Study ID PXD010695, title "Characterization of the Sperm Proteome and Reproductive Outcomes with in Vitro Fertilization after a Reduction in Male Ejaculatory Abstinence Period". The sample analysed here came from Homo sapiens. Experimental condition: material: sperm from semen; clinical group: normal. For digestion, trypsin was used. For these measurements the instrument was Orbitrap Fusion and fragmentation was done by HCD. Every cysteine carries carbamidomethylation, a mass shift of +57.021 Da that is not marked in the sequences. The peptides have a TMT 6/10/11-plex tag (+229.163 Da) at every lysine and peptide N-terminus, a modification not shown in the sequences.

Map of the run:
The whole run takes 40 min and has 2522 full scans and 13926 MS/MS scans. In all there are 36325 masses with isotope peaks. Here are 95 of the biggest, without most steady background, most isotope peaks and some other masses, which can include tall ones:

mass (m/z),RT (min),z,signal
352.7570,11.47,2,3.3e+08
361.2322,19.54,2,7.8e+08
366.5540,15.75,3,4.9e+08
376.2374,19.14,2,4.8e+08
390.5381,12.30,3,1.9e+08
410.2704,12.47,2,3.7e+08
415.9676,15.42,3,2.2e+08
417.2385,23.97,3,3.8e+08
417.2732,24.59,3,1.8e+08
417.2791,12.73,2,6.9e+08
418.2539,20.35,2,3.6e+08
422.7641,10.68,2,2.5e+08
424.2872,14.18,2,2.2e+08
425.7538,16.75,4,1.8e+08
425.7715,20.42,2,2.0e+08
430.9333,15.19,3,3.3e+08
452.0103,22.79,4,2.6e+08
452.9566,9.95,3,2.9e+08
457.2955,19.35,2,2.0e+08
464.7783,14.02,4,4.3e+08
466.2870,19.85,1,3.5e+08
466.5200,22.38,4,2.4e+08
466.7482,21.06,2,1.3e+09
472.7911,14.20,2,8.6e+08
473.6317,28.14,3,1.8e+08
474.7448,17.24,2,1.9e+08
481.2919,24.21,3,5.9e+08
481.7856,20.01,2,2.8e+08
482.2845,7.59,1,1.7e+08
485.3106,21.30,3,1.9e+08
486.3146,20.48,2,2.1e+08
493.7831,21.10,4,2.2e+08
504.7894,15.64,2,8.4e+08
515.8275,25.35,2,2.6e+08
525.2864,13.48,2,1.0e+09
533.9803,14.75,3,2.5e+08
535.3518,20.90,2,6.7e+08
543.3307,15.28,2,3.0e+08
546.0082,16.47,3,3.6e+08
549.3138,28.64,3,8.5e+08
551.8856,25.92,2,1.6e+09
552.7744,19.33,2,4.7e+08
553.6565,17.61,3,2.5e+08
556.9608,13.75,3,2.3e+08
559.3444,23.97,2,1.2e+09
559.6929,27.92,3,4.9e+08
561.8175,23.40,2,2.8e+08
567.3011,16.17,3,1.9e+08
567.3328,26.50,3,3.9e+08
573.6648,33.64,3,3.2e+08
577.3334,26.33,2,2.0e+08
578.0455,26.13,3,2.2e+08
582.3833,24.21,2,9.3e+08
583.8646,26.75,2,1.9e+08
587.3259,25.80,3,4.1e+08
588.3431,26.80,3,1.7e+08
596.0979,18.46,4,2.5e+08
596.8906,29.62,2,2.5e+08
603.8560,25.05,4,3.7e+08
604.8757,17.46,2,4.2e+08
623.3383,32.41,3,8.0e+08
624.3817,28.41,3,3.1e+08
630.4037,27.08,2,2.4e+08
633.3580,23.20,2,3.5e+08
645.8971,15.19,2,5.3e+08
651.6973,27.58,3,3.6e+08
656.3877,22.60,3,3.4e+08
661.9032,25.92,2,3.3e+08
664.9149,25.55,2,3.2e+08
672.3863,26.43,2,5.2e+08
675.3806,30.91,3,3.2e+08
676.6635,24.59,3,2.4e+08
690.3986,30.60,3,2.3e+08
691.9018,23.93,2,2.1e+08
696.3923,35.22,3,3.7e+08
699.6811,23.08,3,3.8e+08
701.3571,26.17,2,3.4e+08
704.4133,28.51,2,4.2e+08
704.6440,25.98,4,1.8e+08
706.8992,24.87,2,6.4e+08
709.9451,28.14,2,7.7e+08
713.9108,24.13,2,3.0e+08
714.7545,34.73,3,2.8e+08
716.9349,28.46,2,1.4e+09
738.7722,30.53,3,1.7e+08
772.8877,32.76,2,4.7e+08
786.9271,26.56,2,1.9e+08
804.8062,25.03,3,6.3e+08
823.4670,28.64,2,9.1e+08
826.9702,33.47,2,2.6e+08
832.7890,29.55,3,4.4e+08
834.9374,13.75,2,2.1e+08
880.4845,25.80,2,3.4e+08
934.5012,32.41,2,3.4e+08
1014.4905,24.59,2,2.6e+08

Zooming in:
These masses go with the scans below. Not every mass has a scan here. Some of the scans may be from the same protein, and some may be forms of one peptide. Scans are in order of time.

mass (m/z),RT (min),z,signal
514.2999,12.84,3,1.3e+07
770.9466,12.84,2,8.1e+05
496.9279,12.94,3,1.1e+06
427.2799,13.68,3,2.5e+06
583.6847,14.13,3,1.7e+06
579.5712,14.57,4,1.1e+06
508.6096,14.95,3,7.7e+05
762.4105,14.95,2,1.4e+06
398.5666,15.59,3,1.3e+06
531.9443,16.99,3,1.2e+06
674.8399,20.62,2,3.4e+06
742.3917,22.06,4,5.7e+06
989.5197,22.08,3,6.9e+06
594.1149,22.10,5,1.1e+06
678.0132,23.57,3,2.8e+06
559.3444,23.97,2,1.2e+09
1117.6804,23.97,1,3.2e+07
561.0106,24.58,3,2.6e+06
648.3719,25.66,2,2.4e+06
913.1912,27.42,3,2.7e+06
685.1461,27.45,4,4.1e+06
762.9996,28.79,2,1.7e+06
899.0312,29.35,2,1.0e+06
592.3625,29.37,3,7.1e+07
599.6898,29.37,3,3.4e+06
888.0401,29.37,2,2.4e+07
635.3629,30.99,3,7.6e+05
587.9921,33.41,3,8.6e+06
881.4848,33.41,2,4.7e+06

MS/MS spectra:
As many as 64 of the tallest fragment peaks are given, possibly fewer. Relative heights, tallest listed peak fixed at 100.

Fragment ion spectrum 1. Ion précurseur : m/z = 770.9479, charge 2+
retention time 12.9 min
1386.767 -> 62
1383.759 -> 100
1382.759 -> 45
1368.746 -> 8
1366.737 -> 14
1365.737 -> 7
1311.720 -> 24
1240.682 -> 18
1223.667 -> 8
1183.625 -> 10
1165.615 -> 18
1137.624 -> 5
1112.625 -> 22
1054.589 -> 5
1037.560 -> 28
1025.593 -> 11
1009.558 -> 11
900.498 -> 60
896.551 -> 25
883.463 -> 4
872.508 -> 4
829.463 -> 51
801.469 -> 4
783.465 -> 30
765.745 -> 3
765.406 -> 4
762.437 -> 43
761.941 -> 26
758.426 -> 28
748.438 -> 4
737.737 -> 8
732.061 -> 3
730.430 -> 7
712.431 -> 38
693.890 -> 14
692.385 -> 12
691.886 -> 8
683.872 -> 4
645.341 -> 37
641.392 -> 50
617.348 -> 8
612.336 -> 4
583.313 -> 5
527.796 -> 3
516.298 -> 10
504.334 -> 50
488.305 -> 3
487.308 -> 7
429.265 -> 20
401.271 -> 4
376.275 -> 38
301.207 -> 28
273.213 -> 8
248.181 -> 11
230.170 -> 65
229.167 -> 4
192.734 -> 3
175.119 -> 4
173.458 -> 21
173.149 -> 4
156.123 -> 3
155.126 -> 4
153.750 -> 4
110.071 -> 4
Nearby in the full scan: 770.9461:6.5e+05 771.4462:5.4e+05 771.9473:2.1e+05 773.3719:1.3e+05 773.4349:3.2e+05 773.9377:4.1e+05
Marked peaks: [(376.275, "y1 +K"), (504.334, "y2 +Q"), (641.392, "y3 +H"), (712.431, "y4 +A"), (783.465, "y5 +A"), (896.551, "y6 +L"), (1025.593, "y7 +E"), (1112.625, "y8 +S"), (1240.682, "y9 +Q"), (301.207, "b1 +A"), (429.265, "b2 +Q"), (516.298, "b3 +S"), (645.341, "b4 +E"), (758.426, "b5 +L"), (829.463, "b6 +A"), (900.498, "b7 +A"), (1037.560, "b8 +H"), (1165.615, "b9 +Q"), (583.313, "b9^2"), (487.308, "y2-17"), (1223.667, "y9-17"), (612.336, "y9-17^2"), (883.463, "b7-17"), (273.213, "a1"), (401.271, "a2"), (488.305, "a3"), (617.348, "a4"), (730.430, "a5"), (801.469, "a6"), (872.508, "a7"), (1009.558, "a8"), (1137.624, "a9"), (761.941, "precursor-18^2"), (762.437, "precursor-17^2"), (110.071, "immonium H"), (230.170, "whole tag")]
Peptide: AQSELAAHQK
Match probability: 0.99

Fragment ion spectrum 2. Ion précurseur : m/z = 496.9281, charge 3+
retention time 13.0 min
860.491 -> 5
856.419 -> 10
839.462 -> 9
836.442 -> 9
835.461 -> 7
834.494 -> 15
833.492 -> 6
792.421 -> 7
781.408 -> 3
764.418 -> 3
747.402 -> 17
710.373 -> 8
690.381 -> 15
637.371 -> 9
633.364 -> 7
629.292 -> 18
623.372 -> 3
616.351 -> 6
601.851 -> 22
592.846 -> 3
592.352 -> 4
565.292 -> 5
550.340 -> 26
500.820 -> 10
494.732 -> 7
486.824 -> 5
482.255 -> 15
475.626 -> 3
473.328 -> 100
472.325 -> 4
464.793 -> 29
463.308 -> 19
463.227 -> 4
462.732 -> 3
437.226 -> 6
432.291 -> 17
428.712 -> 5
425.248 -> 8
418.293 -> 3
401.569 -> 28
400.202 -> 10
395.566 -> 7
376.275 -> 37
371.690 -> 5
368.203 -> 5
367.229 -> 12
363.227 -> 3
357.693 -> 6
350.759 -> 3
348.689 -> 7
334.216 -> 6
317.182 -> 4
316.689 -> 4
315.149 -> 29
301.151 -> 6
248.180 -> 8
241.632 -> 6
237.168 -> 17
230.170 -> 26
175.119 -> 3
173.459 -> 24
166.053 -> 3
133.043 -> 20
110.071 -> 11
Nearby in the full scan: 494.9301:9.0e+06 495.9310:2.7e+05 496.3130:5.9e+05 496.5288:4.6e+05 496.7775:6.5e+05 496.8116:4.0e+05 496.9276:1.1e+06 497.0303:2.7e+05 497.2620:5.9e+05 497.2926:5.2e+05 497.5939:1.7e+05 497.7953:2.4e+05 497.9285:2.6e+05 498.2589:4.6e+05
Marked peaks: [(376.275, "y1 +K"), (473.328, "y2 +P"), (237.168, "y2^2"), (633.364, "y3 +C"), (317.182, "y3^2"), (690.381, "y4 +G"), (747.402, "y5 +G"), (860.491, "y6 +L"), (367.229, "b1 +H"), (482.255, "b2 +N(deam)"), (241.632, "b2^2"), (629.292, "b3 +M(ox)"), (315.149, "b3^2"), (371.690, "b4^2 +L"), (400.202, "b5^2 +G"), (856.419, "b6 +G"), (428.712, "b6^2"), (565.292, "b3-64"), (792.421, "b6-64"), (110.071, "immonium H"), (133.043, "immonium C(cam)"), (230.170, "whole tag")]
Peptide: HN(deam)M(ox)LGGCPK
Match probability: 0.99

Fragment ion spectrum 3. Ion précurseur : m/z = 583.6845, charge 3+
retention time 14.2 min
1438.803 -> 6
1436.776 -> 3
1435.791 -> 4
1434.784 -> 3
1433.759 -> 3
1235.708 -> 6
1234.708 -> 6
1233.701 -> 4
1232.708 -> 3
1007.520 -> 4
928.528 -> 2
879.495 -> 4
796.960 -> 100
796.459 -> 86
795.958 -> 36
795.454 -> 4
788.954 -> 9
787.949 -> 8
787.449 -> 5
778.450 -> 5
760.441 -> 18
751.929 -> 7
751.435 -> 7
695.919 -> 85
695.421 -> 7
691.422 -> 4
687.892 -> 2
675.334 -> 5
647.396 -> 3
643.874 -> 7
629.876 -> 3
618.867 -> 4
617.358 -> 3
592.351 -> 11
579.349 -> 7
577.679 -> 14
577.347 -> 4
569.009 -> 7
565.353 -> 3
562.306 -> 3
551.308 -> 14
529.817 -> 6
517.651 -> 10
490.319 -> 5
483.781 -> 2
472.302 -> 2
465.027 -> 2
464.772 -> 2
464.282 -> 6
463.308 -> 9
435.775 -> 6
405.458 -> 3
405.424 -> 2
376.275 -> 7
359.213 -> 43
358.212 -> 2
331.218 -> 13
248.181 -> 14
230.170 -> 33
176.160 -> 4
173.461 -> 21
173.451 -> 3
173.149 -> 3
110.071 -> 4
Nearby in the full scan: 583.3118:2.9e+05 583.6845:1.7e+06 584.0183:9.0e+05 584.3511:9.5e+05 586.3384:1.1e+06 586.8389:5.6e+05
Marked peaks: [(376.275, "y1 +K"), (463.308, "y2 +S"), (592.351, "y3 +E"), (691.422, "y4 +V"), (778.450, "y5 +S"), (879.495, "y6 +T"), (647.396, "y8^2 +GK"), (695.919, "y9^2 +P"), (464.282, "y9^3"), (359.213, "b1 +E"), (435.775, "b4^2 +PGK"), (529.817, "b6^2 +TS"), (579.349, "b7^2 +V"), (643.874, "b8^2 +E"), (760.441, "y5-18"), (331.218, "a1"), (577.679, "precursor-18^3"), (230.170, "whole tag")]
Peptide: EPGKTSVESK
Match probability: 0.99

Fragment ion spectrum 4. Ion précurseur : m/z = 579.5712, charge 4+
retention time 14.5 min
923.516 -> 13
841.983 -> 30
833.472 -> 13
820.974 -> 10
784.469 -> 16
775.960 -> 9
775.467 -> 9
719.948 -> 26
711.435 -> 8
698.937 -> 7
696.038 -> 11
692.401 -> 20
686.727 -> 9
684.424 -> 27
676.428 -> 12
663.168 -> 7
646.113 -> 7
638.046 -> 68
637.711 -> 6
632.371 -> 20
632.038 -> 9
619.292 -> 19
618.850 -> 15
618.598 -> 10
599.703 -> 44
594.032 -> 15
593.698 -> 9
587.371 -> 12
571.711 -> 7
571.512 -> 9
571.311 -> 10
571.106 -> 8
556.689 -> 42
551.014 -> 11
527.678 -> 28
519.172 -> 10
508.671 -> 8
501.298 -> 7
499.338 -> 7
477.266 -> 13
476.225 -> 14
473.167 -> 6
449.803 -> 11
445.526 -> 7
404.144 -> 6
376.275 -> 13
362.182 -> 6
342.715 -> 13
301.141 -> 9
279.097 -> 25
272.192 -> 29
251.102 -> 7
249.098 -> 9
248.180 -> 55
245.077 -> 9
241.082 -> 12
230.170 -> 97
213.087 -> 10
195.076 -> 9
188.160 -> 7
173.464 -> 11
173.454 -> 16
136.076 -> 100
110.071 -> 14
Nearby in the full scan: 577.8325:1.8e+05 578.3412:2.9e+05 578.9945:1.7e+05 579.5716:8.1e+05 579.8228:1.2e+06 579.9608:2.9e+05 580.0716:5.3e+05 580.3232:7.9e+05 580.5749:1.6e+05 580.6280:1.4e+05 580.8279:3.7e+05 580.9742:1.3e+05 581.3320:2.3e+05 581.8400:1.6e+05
Marked peaks: -
Peptide: none found

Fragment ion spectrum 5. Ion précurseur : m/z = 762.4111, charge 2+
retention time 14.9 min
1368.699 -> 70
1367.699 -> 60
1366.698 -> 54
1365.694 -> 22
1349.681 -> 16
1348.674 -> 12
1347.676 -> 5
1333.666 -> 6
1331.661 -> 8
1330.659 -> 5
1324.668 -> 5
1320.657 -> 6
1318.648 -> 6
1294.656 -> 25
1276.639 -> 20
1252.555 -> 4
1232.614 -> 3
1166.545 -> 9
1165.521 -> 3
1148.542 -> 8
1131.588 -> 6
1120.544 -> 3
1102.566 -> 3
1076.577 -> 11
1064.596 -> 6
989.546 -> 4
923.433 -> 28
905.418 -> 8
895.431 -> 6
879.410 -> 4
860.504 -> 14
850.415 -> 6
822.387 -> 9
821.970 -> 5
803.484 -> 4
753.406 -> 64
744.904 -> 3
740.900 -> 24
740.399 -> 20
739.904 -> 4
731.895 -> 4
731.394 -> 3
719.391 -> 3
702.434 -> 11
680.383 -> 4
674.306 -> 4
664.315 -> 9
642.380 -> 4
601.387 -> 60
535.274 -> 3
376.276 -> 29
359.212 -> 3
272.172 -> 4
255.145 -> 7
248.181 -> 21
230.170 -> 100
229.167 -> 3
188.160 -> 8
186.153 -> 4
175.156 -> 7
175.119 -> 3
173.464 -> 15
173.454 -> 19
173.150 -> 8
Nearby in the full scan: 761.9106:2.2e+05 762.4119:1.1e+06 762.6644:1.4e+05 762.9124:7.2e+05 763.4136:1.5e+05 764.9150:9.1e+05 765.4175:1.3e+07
Marked peaks: [(376.276, "y1 +K"), (601.387, "y3 +PQ"), (702.434, "y4 +T"), (803.484, "y5 +T"), (860.504, "y6 +G"), (989.546, "y7 +E"), (1076.577, "y8 +S"), (535.274, "b2 +W(diox)S"), (664.315, "b3 +E"), (822.387, "b5 +GT"), (923.433, "b6 +T"), (1148.542, "b8 +PQ"), (905.418, "b6-18"), (895.431, "a6"), (1120.544, "a8"), (753.406, "precursor-18^2"), (230.170, "whole tag")]
Peptide: W(diox)SEGTTPQK
Match probability: 0.90

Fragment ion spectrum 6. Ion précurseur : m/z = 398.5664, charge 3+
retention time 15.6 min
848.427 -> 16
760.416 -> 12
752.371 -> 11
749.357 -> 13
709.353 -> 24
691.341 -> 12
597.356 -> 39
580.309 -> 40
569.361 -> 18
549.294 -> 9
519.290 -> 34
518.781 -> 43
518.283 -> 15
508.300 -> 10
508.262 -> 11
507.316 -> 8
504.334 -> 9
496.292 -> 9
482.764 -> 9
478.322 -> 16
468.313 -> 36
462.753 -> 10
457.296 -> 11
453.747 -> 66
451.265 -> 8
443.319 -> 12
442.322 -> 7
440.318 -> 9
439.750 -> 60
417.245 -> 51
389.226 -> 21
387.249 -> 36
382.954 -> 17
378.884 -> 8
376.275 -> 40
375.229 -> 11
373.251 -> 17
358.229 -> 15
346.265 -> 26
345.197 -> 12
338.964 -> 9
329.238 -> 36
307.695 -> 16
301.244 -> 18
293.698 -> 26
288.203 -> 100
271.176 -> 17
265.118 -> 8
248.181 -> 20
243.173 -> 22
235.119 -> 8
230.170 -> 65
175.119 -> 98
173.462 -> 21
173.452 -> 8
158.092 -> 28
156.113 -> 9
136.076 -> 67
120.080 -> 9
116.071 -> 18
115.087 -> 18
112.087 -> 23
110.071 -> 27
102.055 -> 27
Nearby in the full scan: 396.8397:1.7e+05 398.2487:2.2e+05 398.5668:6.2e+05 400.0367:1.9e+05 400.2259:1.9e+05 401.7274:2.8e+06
Marked peaks: [(175.119, "y1 +R"), (288.203, "y2 +L"), (417.245, "y3 +E"), (580.309, "y4 +Y"), (709.353, "y5 +E"), (329.238, "b1 +V"), (243.173, "b2^2 +R"), (307.695, "b3^2 +E"), (389.226, "b4^2 +Y"), (453.747, "b5^2 +E"), (158.092, "y1-17"), (271.176, "y2-17"), (691.341, "y5-18"), (848.427, "y6-17"), (468.313, "b2-17"), (597.356, "b3-17"), (760.416, "b4-17"), (301.244, "a1"), (102.055, "immonium E"), (112.087, "immonium R-17"), (136.076, "immonium Y"), (230.170, "whole tag")]
Peptide: VREYELR
Match probability: 0.99

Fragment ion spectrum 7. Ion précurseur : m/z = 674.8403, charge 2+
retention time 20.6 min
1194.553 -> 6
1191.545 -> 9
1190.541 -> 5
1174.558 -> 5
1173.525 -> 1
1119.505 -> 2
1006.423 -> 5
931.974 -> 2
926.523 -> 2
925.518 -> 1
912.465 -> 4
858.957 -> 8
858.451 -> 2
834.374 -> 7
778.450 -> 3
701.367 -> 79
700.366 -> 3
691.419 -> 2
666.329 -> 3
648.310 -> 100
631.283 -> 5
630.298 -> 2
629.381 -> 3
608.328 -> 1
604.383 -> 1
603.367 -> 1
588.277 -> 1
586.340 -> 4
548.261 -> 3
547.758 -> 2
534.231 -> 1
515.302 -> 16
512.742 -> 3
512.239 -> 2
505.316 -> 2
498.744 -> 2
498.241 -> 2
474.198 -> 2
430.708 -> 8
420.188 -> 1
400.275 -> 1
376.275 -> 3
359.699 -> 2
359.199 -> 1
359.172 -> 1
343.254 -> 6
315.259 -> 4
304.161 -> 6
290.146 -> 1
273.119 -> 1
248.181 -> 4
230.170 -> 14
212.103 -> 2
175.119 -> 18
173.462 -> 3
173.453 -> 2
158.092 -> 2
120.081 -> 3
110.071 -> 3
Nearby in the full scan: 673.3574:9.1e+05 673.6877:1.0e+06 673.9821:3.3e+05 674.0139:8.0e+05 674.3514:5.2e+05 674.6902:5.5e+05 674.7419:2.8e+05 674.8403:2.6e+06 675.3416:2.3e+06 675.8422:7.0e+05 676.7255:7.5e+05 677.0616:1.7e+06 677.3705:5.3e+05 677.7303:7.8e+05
Marked peaks: [(175.119, "y1 +R"), (290.146, "y2 +D"), (648.310, "y5 +PNF"), (834.374, "y7 +AD"), (1006.423, "y9 +GD"), (343.254, "b1 +L"), (400.275, "b2 +G"), (515.302, "b3 +D"), (586.340, "b4 +A"), (701.367, "b5 +D"), (912.465, "b7 +PN"), (1174.558, "b9 +FD"), (158.092, "y1-17"), (273.119, "y2-17"), (420.188, "y3-17"), (534.231, "y4-17"), (630.298, "y5-18"), (631.283, "y5-17"), (315.259, "a1"), (666.329, "precursor-17^2"), (212.103, "PN internal"), (359.172, "PNF internal"), (474.198, "DPNF internal"), (120.081, "immonium F"), (230.170, "whole tag")]
Peptide: LGDADPNFDR
Match probability: 0.99

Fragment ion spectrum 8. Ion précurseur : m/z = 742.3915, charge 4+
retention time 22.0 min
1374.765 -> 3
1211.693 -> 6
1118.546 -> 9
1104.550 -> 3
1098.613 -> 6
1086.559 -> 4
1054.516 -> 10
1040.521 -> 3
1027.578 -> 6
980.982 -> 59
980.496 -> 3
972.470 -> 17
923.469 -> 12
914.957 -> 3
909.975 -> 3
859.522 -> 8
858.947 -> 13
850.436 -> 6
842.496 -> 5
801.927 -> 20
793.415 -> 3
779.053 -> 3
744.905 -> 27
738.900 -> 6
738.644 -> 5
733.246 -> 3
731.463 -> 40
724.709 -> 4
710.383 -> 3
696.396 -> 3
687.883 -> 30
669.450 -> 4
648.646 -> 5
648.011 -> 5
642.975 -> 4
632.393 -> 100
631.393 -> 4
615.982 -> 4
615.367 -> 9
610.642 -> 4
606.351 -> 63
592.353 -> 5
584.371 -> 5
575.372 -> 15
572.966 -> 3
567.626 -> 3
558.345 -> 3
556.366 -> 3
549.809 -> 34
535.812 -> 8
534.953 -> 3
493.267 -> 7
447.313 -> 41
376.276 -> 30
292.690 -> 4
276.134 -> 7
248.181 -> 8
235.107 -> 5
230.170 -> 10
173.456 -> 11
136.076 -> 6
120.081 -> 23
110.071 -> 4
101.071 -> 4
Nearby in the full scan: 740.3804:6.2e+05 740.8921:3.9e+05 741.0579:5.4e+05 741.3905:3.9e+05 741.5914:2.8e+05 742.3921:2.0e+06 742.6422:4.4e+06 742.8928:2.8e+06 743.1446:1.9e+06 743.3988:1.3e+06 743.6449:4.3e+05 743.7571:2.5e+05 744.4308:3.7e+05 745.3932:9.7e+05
Marked peaks: [(376.276, "y1 +K"), (447.313, "y2 +A"), (575.372, "y3 +Q"), (632.393, "y4 +G"), (731.463, "y5 +V"), (859.522, "y6 +Q"), (850.436, "y20^3"), (493.267, "b7^2"), (1098.613, "b8 +I"), (549.809, "b8^2"), (1211.693, "b9 +I"), (606.351, "b9^2"), (1374.765, "b10 +Y"), (687.883, "b10^2"), (744.905, "b11^2 +N"), (801.927, "b12^2 +N"), (858.947, "b13^2 +N"), (923.469, "b14^2 +E"), (980.982, "b15^2 +D"), (1054.516, "b16^2 +F"), (1118.546, "b17^2 +Q"), (558.345, "y3-17"), (615.367, "y4-17"), (842.496, "y6-17"), (793.415, "b12-17^2"), (914.957, "b14-17^2"), (972.470, "b15-17^2"), (276.134, "FQ internal"), (101.071, "immonium Q"), (120.081, "immonium F"), (136.076, "immonium Y"), (230.170, "whole tag")]
Peptide: TSRPENAIIYNNNEDFQVGQAK
Match probability: 0.99

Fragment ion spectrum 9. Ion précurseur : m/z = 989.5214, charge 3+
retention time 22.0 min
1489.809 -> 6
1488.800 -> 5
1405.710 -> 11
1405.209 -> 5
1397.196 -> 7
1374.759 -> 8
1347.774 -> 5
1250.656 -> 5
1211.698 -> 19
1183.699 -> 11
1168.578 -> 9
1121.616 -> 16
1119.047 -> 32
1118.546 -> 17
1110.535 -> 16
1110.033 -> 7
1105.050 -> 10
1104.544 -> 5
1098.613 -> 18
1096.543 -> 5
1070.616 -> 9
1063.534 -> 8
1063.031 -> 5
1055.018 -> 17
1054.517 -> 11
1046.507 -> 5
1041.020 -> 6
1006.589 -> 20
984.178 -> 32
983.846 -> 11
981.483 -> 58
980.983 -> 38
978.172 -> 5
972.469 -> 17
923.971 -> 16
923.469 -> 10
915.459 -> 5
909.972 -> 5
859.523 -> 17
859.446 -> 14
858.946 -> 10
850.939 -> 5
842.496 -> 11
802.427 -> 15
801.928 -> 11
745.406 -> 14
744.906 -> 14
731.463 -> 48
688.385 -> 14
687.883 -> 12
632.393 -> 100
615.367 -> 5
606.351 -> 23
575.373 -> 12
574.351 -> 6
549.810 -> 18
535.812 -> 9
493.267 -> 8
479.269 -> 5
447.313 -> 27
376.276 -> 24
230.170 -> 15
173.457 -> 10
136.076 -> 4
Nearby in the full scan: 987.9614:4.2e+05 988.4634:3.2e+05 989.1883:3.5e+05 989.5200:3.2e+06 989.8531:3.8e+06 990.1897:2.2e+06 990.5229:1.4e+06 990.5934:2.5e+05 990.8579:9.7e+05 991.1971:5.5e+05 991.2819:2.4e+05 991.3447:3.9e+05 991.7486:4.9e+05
The same neutral mass as scan 8, at another charge and at about the same time. The peaks in common include scan 8's b16^2, b17^2, y1, y2, y3, y4, y5 and y6.
Marked peaks: [(376.276, "y1 +K"), (447.313, "y2 +A"), (575.373, "y3 +Q"), (632.393, "y4 +G"), (731.463, "y5 +V"), (859.523, "y6 +Q"), (1006.589, "y7 +F"), (1121.616, "y8 +D"), (1250.656, "y9 +E"), (574.351, "b3 +TSR"), (493.267, "b7^2"), (1098.613, "b8 +I"), (549.810, "b8^2"), (1211.698, "b9 +I"), (606.351, "b9^2"), (1374.759, "b10 +Y"), (687.883, "b10^2"), (1488.800, "b11 +N"), (744.906, "b11^2"), (801.928, "b12^2 +N"), (858.946, "b13^2 +N"), (923.469, "b14^2 +E"), (980.983, "b15^2 +D"), (1054.517, "b16^2 +F"), (1118.546, "b17^2 +Q"), (615.367, "y4-17"), (842.496, "y6-17"), (972.469, "b15-17^2"), (1110.033, "b17-17^2"), (1070.616, "a8"), (1183.699, "a9"), (983.846, "precursor-17^3"), (136.076, "immonium Y"), (230.170, "whole tag"), (688.385, "b10^2 iso1"), (745.406, "b11^2 iso1"), (802.427, "b12^2 iso1"), (859.446, "b13^2 iso1"), (923.971, "b14^2 iso1"), (981.483, "b15^2 iso1"), (984.178, "precursor-17^3 iso1"), (1055.018, "b16^2 iso1"), (1110.535, "b17-17^2 iso1"), (1119.047, "b17^2 iso1"), (1489.809, "b11 iso1")]
Peptide: TSRPENAIIYNNNEDFQVGQAK
Match probability: 0.99

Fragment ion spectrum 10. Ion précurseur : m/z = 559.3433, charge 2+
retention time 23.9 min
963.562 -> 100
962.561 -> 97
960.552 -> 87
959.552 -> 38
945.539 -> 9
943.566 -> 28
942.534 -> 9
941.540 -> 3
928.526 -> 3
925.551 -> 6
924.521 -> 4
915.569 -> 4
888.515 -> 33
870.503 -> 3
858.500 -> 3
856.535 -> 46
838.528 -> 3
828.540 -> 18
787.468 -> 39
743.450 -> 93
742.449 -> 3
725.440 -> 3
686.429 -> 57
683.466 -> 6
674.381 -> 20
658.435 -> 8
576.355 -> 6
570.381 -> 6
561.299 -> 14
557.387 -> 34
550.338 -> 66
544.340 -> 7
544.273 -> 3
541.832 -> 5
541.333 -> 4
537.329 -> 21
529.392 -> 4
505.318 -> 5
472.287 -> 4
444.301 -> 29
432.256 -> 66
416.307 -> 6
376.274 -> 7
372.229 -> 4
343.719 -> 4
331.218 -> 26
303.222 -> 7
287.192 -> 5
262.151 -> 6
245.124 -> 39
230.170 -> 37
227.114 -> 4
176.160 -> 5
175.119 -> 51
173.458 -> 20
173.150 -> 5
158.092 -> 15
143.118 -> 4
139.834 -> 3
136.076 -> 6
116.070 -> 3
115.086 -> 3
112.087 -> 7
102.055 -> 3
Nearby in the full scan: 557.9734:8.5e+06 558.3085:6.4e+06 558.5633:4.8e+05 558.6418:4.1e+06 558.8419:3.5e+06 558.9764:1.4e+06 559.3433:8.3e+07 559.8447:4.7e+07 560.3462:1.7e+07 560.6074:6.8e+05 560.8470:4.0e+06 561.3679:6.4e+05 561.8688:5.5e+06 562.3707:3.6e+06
Marked peaks: [(175.119, "y1 +R"), (262.151, "y2 +S"), (432.256, "y4 +GI"), (561.299, "y5 +E"), (674.381, "y6 +L"), (787.468, "y7 +L"), (331.218, "b1 +T"), (444.301, "b2 +L"), (557.387, "b3 +L"), (686.429, "b4 +E"), (743.450, "b5 +G"), (856.535, "b6 +I"), (943.566, "b7 +S"), (158.092, "y1-17"), (245.124, "y2-17"), (544.273, "y5-17"), (725.440, "b5-18"), (838.528, "b6-18"), (925.551, "b7-18"), (303.222, "a1"), (416.307, "a2"), (529.392, "a3"), (658.435, "a4"), (828.540, "a6"), (915.569, "a7"), (550.338, "precursor-18^2"), (102.055, "immonium E"), (112.087, "immonium R-17"), (230.170, "whole tag")]
Peptide: TLLEGISR
Match probability: 0.99

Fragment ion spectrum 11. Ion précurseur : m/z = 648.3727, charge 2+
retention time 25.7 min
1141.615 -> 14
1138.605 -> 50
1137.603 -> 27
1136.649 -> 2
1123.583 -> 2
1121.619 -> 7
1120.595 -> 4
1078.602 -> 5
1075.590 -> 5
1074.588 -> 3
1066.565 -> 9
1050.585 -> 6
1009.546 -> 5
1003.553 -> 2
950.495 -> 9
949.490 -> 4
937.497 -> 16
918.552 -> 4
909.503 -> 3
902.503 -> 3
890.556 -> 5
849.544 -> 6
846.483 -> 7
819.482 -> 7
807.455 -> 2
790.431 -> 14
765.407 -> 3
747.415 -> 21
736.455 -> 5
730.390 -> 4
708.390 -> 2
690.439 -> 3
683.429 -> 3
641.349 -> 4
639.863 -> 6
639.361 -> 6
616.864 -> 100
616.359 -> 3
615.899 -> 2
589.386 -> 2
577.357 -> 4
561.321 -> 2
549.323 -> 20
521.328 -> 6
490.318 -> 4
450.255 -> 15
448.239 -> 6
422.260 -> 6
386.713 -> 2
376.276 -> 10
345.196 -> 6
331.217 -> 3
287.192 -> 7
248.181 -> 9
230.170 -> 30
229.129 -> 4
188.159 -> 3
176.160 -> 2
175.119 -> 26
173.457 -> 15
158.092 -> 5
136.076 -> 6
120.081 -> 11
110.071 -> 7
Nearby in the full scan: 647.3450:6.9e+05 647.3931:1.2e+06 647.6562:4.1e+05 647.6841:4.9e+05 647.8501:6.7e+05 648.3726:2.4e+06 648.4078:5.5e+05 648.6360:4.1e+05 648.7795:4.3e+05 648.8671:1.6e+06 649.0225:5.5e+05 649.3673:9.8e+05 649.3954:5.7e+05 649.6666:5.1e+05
Marked peaks: [(175.119, "y1 +R"), (747.415, "y7"), (846.483, "y8 +V"), (1009.546, "y9 +Y"), (287.192, "b1 +G"), (450.255, "b2 +Y"), (549.323, "b3 +V"), (790.431, "b6 +PSG"), (937.497, "b7 +F"), (1050.585, "b8 +L"), (1121.619, "b9 +A"), (158.092, "y1-17"), (229.129, "y2-17"), (730.390, "y7-17"), (422.260, "a2"), (521.328, "a3"), (909.503, "a7"), (639.361, "precursor-18^2"), (120.081, "immonium F"), (136.076, "immonium Y"), (230.170, "whole tag"), (639.863, "precursor-18^2 iso1")]
Peptide: GYVPSGFLAR
Match probability: 0.99
Probable second peptide in the scan: TFVLEVM(ox)GR (2+, m/z 648.86): b3 577.357, b4 690.439, b5 819.482, b6 918.552

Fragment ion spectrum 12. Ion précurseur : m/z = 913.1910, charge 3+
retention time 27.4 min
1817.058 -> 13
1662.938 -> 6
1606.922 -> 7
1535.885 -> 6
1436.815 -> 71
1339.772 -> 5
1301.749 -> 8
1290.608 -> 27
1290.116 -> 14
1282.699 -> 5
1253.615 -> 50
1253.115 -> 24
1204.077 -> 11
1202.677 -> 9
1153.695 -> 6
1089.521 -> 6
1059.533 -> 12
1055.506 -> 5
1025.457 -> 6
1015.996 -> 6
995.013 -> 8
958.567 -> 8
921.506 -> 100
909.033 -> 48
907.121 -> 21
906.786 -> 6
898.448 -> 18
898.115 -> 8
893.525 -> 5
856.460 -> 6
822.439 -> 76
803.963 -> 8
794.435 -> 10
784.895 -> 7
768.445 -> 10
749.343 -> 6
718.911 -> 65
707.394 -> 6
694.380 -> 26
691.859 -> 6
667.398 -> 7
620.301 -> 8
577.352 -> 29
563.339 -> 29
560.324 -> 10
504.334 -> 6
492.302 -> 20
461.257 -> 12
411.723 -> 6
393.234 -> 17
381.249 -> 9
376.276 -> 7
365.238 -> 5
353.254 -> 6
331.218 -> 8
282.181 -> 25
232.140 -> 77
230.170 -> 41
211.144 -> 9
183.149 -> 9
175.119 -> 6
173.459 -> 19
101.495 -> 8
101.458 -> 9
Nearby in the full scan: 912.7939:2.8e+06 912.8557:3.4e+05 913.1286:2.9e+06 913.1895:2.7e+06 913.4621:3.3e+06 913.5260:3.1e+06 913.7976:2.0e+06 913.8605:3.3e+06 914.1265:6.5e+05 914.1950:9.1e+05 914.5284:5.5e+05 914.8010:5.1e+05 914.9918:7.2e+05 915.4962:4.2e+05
Marked peaks: [(376.276, "y1 +K"), (504.334, "y2 +Q"), (667.398, "y3 +Y"), (1153.695, "y5 +EK"), (577.352, "y5^2"), (1339.772, "y7 +AD"), (1436.815, "y8 +P"), (718.911, "y8^2"), (1535.885, "y9 +V"), (768.445, "y9^2"), (1606.922, "y10 +A"), (803.963, "y10^2"), (1817.058, "y12 +PI"), (909.033, "y12^2"), (958.567, "y13^2 +V"), (393.234, "b1 +Y"), (492.302, "b2 +V"), (563.339, "b3 +A"), (694.380, "b4 +M"), (822.439, "b5 +Q"), (921.506, "b6 +V"), (1202.677, "b9 +PIA"), (1301.749, "b10 +V"), (365.238, "a1"), (183.149, "PI-28 internal"), (211.144, "PI internal"), (282.181, "PIA internal"), (381.249, "VPIA internal"), (230.170, "whole tag")]
Peptide: YVAMQVPIAVPADEKYQK
Match probability: 0.99
Probable second peptide in the scan: TTQFSCTLGEKFEETTADGR (3+, m/z 912.79): y1 175.119, y2 232.140, b3 560.324, y6 620.301, b4 707.394, y7 749.343, y9 1025.457, b7 1055.506

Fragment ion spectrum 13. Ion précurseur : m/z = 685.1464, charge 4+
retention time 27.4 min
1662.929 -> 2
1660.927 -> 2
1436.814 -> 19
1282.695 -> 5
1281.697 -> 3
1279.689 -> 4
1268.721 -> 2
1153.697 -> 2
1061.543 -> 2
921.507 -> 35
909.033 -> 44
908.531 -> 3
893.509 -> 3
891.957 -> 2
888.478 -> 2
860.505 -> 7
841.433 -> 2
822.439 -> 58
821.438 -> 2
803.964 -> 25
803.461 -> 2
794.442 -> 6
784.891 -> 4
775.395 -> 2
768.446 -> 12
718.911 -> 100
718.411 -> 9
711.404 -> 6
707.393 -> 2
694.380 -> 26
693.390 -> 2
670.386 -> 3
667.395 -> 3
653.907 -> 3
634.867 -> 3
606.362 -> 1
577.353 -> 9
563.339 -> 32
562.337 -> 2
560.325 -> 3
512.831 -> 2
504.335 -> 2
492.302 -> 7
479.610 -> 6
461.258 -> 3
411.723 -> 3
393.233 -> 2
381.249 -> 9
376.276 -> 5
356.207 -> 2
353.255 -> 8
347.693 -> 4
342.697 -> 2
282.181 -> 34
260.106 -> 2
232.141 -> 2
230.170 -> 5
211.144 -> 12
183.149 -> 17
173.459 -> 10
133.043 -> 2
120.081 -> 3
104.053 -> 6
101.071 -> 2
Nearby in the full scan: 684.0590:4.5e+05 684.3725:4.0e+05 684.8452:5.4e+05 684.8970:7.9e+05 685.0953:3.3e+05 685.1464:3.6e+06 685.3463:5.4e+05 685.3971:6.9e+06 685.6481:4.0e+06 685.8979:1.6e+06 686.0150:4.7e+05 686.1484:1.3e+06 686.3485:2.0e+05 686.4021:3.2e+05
Same neutral mass as scan 12, in a different charge state and at about the same time. Shared peaks include that scan's y3, y5, y5^2, y8, y8^2, y9^2, y10^2 and y12^2.
Marked peaks: [(376.276, "y1 +K"), (504.335, "y2 +Q"), (667.395, "y3 +Y"), (512.831, "y4^2 +K"), (1153.697, "y5 +E"), (577.353, "y5^2"), (1268.721, "y6 +D"), (634.867, "y6^2"), (670.386, "y7^2 +A"), (1436.814, "y8 +P"), (718.911, "y8^2"), (479.610, "y8^3"), (768.446, "y9^2 +V"), (803.964, "y10^2 +A"), (860.505, "y11^2 +I"), (909.033, "y12^2 +P"), (606.362, "y12^3"), (393.233, "b1 +Y"), (492.302, "b2 +V"), (563.339, "b3 +A"), (694.380, "b4 +M"), (822.439, "b5 +Q"), (921.507, "b6 +V"), (794.442, "a5"), (893.509, "a6"), (183.149, "PI-28 internal"), (211.144, "PI internal"), (260.106, "MQ internal"), (282.181, "PIA internal"), (381.249, "VPIA internal"), (101.071, "immonium Q"), (104.053, "immonium M"), (230.170, "whole tag")]
Peptide: YVAMQVPIAVPADEKYQK
Match probability: 0.99

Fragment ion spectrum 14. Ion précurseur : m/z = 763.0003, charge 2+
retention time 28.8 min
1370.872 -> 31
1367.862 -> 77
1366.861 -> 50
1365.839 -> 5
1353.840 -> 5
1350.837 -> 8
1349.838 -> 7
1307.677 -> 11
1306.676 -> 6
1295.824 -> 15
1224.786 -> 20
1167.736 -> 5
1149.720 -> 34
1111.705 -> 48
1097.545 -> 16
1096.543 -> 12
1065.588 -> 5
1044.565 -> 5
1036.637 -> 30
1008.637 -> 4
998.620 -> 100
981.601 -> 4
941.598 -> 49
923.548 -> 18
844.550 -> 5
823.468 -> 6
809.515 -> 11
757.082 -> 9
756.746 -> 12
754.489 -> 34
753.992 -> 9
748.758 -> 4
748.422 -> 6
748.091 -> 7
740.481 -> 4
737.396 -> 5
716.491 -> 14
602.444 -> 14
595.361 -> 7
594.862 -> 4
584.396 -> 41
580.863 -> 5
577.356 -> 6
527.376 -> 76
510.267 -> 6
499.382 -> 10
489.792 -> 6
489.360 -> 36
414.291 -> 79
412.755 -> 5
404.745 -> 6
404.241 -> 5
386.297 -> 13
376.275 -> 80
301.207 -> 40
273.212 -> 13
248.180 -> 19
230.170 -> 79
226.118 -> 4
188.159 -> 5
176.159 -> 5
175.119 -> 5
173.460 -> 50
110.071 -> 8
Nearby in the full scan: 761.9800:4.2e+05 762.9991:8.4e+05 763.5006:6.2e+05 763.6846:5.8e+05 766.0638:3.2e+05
Marked peaks: [(376.275, "y1 +K"), (489.360, "y2 +I"), (602.444, "y3 +L"), (716.491, "y4 +N"), (844.550, "y5 +Q"), (941.598, "y6 +P"), (998.620, "y7 +G"), (1111.705, "y8 +L"), (1224.786, "y9 +L"), (301.207, "b1 +A"), (414.291, "b2 +L"), (527.376, "b3 +L"), (584.396, "b4 +G"), (809.515, "b6 +PQ"), (923.548, "b7 +N"), (1036.637, "b8 +L"), (1149.720, "b9 +I"), (981.601, "y7-17"), (273.212, "a1"), (386.297, "a2"), (499.382, "a3"), (1008.637, "a8"), (753.992, "precursor-18^2"), (754.489, "precursor-17^2"), (226.118, "PQ internal"), (230.170, "whole tag")]
Peptide: ALLGPQNLIK
Match probability: 0.99

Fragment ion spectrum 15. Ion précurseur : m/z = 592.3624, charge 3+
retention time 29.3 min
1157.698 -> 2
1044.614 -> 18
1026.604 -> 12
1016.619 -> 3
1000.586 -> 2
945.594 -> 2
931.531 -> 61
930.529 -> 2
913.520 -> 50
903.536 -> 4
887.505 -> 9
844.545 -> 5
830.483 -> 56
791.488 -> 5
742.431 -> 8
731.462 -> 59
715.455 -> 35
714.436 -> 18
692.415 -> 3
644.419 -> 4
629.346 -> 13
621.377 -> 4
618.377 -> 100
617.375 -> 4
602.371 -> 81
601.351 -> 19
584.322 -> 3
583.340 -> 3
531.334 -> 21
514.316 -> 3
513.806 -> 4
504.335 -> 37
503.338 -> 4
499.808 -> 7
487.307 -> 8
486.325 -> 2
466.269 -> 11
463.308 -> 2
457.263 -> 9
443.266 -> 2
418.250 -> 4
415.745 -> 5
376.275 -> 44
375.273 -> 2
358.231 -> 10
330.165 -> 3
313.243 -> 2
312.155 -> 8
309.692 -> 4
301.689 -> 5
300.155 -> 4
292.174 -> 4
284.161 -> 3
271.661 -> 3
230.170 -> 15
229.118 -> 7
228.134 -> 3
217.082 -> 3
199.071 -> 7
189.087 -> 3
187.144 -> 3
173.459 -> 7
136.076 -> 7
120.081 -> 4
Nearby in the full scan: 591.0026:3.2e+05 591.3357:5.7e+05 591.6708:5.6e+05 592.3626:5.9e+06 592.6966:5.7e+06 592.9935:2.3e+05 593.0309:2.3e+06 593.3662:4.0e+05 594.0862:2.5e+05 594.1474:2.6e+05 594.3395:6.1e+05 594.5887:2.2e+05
Marked peaks: [(376.275, "y1 +K"), (504.335, "y2 +Q"), (618.377, "y3 +N"), (309.692, "y3^2"), (731.462, "y4 +I"), (844.545, "y5 +I"), (945.594, "y6 +T"), (418.250, "b2 +TS"), (531.334, "b3 +I"), (602.371, "b4 +A"), (715.455, "b5 +I"), (830.483, "b6 +D"), (931.531, "b7 +T"), (1044.614, "b8 +I"), (1157.698, "b9 +I"), (486.325, "y2-18"), (487.307, "y2-17"), (601.351, "y3-17"), (714.436, "y4-17"), (913.520, "b7-18"), (1026.604, "b8-18"), (503.338, "a3"), (903.536, "a7"), (1016.619, "a8"), (189.087, "DT-28 internal"), (199.071, "DT-18 internal"), (217.082, "DT internal"), (228.134, "IN internal"), (229.118, "ID internal"), (300.155, "AID internal"), (312.155, "IDT-18 internal"), (330.165, "IDT internal"), (230.170, "whole tag")]
Peptide: TSIAIDTIINQK
Match probability: 0.99

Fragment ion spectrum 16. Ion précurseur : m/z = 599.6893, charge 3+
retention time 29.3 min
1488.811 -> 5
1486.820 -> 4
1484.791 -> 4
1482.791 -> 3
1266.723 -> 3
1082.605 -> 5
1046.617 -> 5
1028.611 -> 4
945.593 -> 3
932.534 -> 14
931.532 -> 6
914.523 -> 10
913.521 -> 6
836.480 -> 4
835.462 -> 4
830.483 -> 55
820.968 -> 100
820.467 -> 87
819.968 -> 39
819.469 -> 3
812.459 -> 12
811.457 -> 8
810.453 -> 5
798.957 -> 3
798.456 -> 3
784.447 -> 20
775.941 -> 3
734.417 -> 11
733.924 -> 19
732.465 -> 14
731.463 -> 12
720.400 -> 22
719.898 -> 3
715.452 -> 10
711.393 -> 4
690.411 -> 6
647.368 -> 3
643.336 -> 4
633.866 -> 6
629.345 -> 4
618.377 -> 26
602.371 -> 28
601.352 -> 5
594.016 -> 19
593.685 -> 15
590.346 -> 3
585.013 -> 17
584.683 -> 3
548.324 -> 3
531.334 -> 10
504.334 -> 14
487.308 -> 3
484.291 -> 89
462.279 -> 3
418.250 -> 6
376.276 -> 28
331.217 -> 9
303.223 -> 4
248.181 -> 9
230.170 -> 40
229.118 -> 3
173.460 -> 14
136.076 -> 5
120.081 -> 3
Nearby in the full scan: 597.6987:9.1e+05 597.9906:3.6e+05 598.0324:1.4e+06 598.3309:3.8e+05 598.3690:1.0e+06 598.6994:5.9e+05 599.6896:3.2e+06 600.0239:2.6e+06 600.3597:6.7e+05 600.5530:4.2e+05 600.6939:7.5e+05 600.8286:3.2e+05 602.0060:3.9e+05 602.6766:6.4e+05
Marked peaks: -
Peptide: no peptide assigned

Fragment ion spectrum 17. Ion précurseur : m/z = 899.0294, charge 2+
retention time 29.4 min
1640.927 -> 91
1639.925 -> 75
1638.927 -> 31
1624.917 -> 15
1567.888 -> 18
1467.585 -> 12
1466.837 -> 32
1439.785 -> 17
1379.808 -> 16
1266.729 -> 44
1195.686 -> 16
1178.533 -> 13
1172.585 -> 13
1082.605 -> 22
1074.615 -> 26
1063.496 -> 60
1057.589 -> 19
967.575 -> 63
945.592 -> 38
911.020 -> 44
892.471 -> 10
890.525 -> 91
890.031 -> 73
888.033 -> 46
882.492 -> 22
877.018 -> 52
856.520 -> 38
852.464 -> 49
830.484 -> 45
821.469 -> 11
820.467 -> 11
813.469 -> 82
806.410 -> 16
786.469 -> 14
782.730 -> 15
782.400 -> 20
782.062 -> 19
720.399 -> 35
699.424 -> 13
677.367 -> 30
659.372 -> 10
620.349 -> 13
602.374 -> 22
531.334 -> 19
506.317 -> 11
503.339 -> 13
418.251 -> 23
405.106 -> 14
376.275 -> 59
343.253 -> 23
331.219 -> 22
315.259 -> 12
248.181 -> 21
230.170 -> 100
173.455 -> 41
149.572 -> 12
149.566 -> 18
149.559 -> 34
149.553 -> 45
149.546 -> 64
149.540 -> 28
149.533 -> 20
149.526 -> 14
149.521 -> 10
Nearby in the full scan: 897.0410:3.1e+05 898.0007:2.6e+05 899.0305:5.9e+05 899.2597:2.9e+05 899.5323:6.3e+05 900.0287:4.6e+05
Against scan 15, this peptide measures about 21.98 Da heavier. The peaks in common include that scan's b2, b3, b4, y1 and y6. Shifted by that mass: that scan's b6 to 852.464.
Marked peaks: [(376.275, "y1 +K"), (945.592, "y6"), (1082.605, "y7 +D(na)"), (1195.686, "y8 +I"), (1266.729, "y9 +A"), (1379.808, "y10 +I"), (1466.837, "y11 +S"), (331.219, "b1 +T"), (418.251, "b2 +S"), (531.334, "b3 +I"), (602.374, "b4 +A"), (852.464, "b6 +ID(na)"), (503.339, "a3"), (890.031, "precursor-18^2"), (890.525, "precursor-17^2"), (230.170, "whole tag")]
Peptide: TSIAIDTIINQK with a sodium ion in place of a proton (+21.982 Da) (unlocalised)
Match probability: 0.90

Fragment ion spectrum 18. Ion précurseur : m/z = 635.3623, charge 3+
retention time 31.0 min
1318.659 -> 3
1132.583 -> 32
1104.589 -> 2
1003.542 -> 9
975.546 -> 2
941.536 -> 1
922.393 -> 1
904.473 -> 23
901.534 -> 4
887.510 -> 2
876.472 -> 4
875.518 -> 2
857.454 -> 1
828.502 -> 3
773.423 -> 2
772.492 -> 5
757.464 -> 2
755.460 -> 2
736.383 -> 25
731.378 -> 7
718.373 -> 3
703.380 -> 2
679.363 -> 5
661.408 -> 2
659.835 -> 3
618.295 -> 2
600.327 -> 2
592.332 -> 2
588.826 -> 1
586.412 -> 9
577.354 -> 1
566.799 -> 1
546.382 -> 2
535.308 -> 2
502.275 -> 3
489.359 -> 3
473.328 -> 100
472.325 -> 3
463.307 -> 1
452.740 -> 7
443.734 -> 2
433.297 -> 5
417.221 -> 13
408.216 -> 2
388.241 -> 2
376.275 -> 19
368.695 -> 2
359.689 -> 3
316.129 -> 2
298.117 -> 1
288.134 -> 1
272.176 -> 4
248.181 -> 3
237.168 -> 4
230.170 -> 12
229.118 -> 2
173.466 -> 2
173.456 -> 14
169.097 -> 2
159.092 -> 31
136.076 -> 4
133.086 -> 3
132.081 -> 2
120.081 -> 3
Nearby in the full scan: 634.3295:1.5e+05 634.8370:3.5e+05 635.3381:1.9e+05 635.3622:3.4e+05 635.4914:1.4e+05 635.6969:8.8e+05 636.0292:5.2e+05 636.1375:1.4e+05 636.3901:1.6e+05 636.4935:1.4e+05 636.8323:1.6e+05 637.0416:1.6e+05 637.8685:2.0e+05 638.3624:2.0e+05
Marked peaks: [(376.275, "y1 +K"), (473.328, "y2 +P"), (237.168, "y2^2"), (586.412, "y3 +I"), (772.492, "y4 +W"), (901.534, "y5 +E"), (388.241, "b2 +AS"), (535.308, "b3 +F"), (592.332, "b4 +G"), (679.363, "b5 +S"), (736.383, "b6 +G"), (904.473, "b8 +PA"), (1003.542, "b9 +V"), (1132.583, "b10 +E"), (1318.659, "b11 +W"), (755.460, "y4-17"), (718.373, "b6-18"), (876.472, "a8"), (975.546, "a9"), (1104.589, "a10"), (169.097, "PA internal"), (229.118, "VE internal"), (288.134, "EW-28 internal"), (298.117, "EW-18 internal"), (316.129, "EW internal"), (120.081, "immonium F"), (159.092, "immonium W"), (230.170, "whole tag")]
Peptide: ASFGSGPAVEWIPK
Match probability: 0.99

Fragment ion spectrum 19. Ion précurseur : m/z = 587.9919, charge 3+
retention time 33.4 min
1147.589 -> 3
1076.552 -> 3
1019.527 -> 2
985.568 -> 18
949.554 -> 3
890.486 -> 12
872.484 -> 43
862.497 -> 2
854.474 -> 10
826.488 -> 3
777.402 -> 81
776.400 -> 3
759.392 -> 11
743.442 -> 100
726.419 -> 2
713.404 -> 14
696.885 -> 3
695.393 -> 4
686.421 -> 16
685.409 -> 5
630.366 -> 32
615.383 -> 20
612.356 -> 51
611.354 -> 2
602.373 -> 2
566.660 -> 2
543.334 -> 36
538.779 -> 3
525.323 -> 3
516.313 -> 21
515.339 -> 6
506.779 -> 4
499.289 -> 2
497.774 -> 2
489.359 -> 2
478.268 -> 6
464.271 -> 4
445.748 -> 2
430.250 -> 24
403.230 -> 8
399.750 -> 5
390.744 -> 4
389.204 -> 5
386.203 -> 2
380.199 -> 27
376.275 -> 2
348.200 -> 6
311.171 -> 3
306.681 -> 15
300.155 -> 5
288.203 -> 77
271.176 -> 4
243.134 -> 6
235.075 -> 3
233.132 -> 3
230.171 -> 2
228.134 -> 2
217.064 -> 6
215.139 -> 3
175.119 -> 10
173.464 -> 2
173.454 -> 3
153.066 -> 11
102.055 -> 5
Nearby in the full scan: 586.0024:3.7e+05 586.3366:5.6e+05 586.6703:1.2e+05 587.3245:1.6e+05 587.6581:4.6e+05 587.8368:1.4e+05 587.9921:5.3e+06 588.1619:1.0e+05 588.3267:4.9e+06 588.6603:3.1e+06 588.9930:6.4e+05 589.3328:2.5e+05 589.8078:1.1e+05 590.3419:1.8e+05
Marked peaks: [(175.119, "y1 +R"), (288.203, "y2 +I"), (403.230, "y3 +D"), (516.313, "y4 +L"), (615.383, "y5 +V"), (686.421, "y6 +A"), (743.442, "y7 +G"), (872.484, "y8 +E"), (985.568, "y9 +L"), (430.250, "b2 +AE"), (543.334, "b3 +I"), (630.366, "b4 +S"), (777.402, "b5 +M(ox)"), (890.486, "b6 +L"), (1019.527, "b7 +E"), (1076.552, "b8 +G"), (1147.589, "b9 +A"), (271.176, "y2-17"), (386.203, "y3-17"), (499.289, "y4-17"), (726.419, "y7-17"), (854.474, "y8-18"), (525.323, "b3-18"), (612.356, "b4-18"), (713.404, "b5-64"), (759.392, "b5-18"), (826.488, "b6-64"), (515.339, "a3"), (602.373, "a4"), (862.497, "a6"), (566.660, "precursor-64^3"), (215.139, "EI-28 internal"), (217.064, "SM(ox)-18 internal"), (228.134, "GAV internal"), (235.075, "SM(ox) internal"), (243.134, "EI internal"), (300.155, "LEG internal"), (102.055, "immonium E"), (230.171, "whole tag")]
Peptide: AEISM(ox)LEGAVLDIR
Match probability: 0.99

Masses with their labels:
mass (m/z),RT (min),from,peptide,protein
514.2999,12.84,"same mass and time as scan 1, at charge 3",AQSELAAHQK,PSMA1
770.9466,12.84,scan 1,AQSELAAHQK,PSMA1
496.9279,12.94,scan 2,HN(deam)M(ox)LGGCPK,Glutathione S-transferase class-mu 26 kDa isozyme (P08515)
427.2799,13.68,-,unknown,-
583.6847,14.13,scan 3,EPGKTSVESK,CABYR (or a close relative)
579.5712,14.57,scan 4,unknown,-
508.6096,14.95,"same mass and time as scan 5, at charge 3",W(diox)SEGTTPQK,CABYR (or a close relative)
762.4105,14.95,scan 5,W(diox)SEGTTPQK,CABYR (or a close relative)
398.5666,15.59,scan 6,VREYELR,RPL11
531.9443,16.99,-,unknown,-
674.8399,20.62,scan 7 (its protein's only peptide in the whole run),LGDADPNFDR,SIK3 (rests on one peptide)
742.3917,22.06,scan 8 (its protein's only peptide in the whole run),TSRPENAIIYNNNEDFQVGQAK,TKT (rests on one peptide)
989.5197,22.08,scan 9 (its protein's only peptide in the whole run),TSRPENAIIYNNNEDFQVGQAK,TKT (rests on one peptide)
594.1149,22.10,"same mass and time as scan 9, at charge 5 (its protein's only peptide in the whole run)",TSRPENAIIYNNNEDFQVGQAK,TKT (rests on one peptide)
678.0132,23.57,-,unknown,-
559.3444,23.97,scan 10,TLLEGISR,CABYR (or a close relative)
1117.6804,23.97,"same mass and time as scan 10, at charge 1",TLLEGISR,CABYR (or a close relative)
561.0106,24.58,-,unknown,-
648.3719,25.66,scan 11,GYVPSGFLAR,ARHGEF37
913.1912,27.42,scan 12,YVAMQVPIAVPADEKYQK,CABYR
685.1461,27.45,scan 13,YVAMQVPIAVPADEKYQK,CABYR
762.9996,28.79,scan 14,ALLGPQNLIK,ARHGEF37
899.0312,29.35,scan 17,"TSIAIDTIINQK and a sodium ion in place of a proton (+21.982 Da), position not fixed by the fragments",ATP5F1A
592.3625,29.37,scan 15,TSIAIDTIINQK,ATP5F1A
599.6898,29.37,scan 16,unknown,-
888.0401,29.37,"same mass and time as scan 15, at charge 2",TSIAIDTIINQK,ATP5F1A
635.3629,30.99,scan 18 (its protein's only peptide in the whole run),ASFGSGPAVEWIPK,ADAMTS1 (rests on one peptide)
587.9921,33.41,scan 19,AEISM(ox)LEGAVLDIR,Glutathione S-transferase class-mu 26 kDa isozyme (P08515)
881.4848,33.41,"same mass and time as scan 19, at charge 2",AEISM(ox)LEGAVLDIR,Glutathione S-transferase class-mu 26 kDa isozyme (P08515)

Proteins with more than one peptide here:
- Scans 2 and 19: 2 peptides of Glutathione S-transferase class-mu 26 kDa isozyme (P08515, Schistosoma japonicum). These scans cover residues 79-87 and 90-103 of its 218 residues.
- Scans 3, 5, 10, 12 and 13: 4 peptides of Isoform 3 of Calcium-binding tyrosine phosphorylation-regulated protein (CABYR, O75952-3). These scans cover residues 16-23, 70-78, 85-94 and 290-307 of its 379 residues. 3 of the peptides could also come from a close relative.
- Scans 11 and 14: 2 peptides of Rho guanine nucleotide exchange factor 37 (ARHGEF37, A1IGU5). These scans cover residues 353-362 and 653-662 of its 675 residues.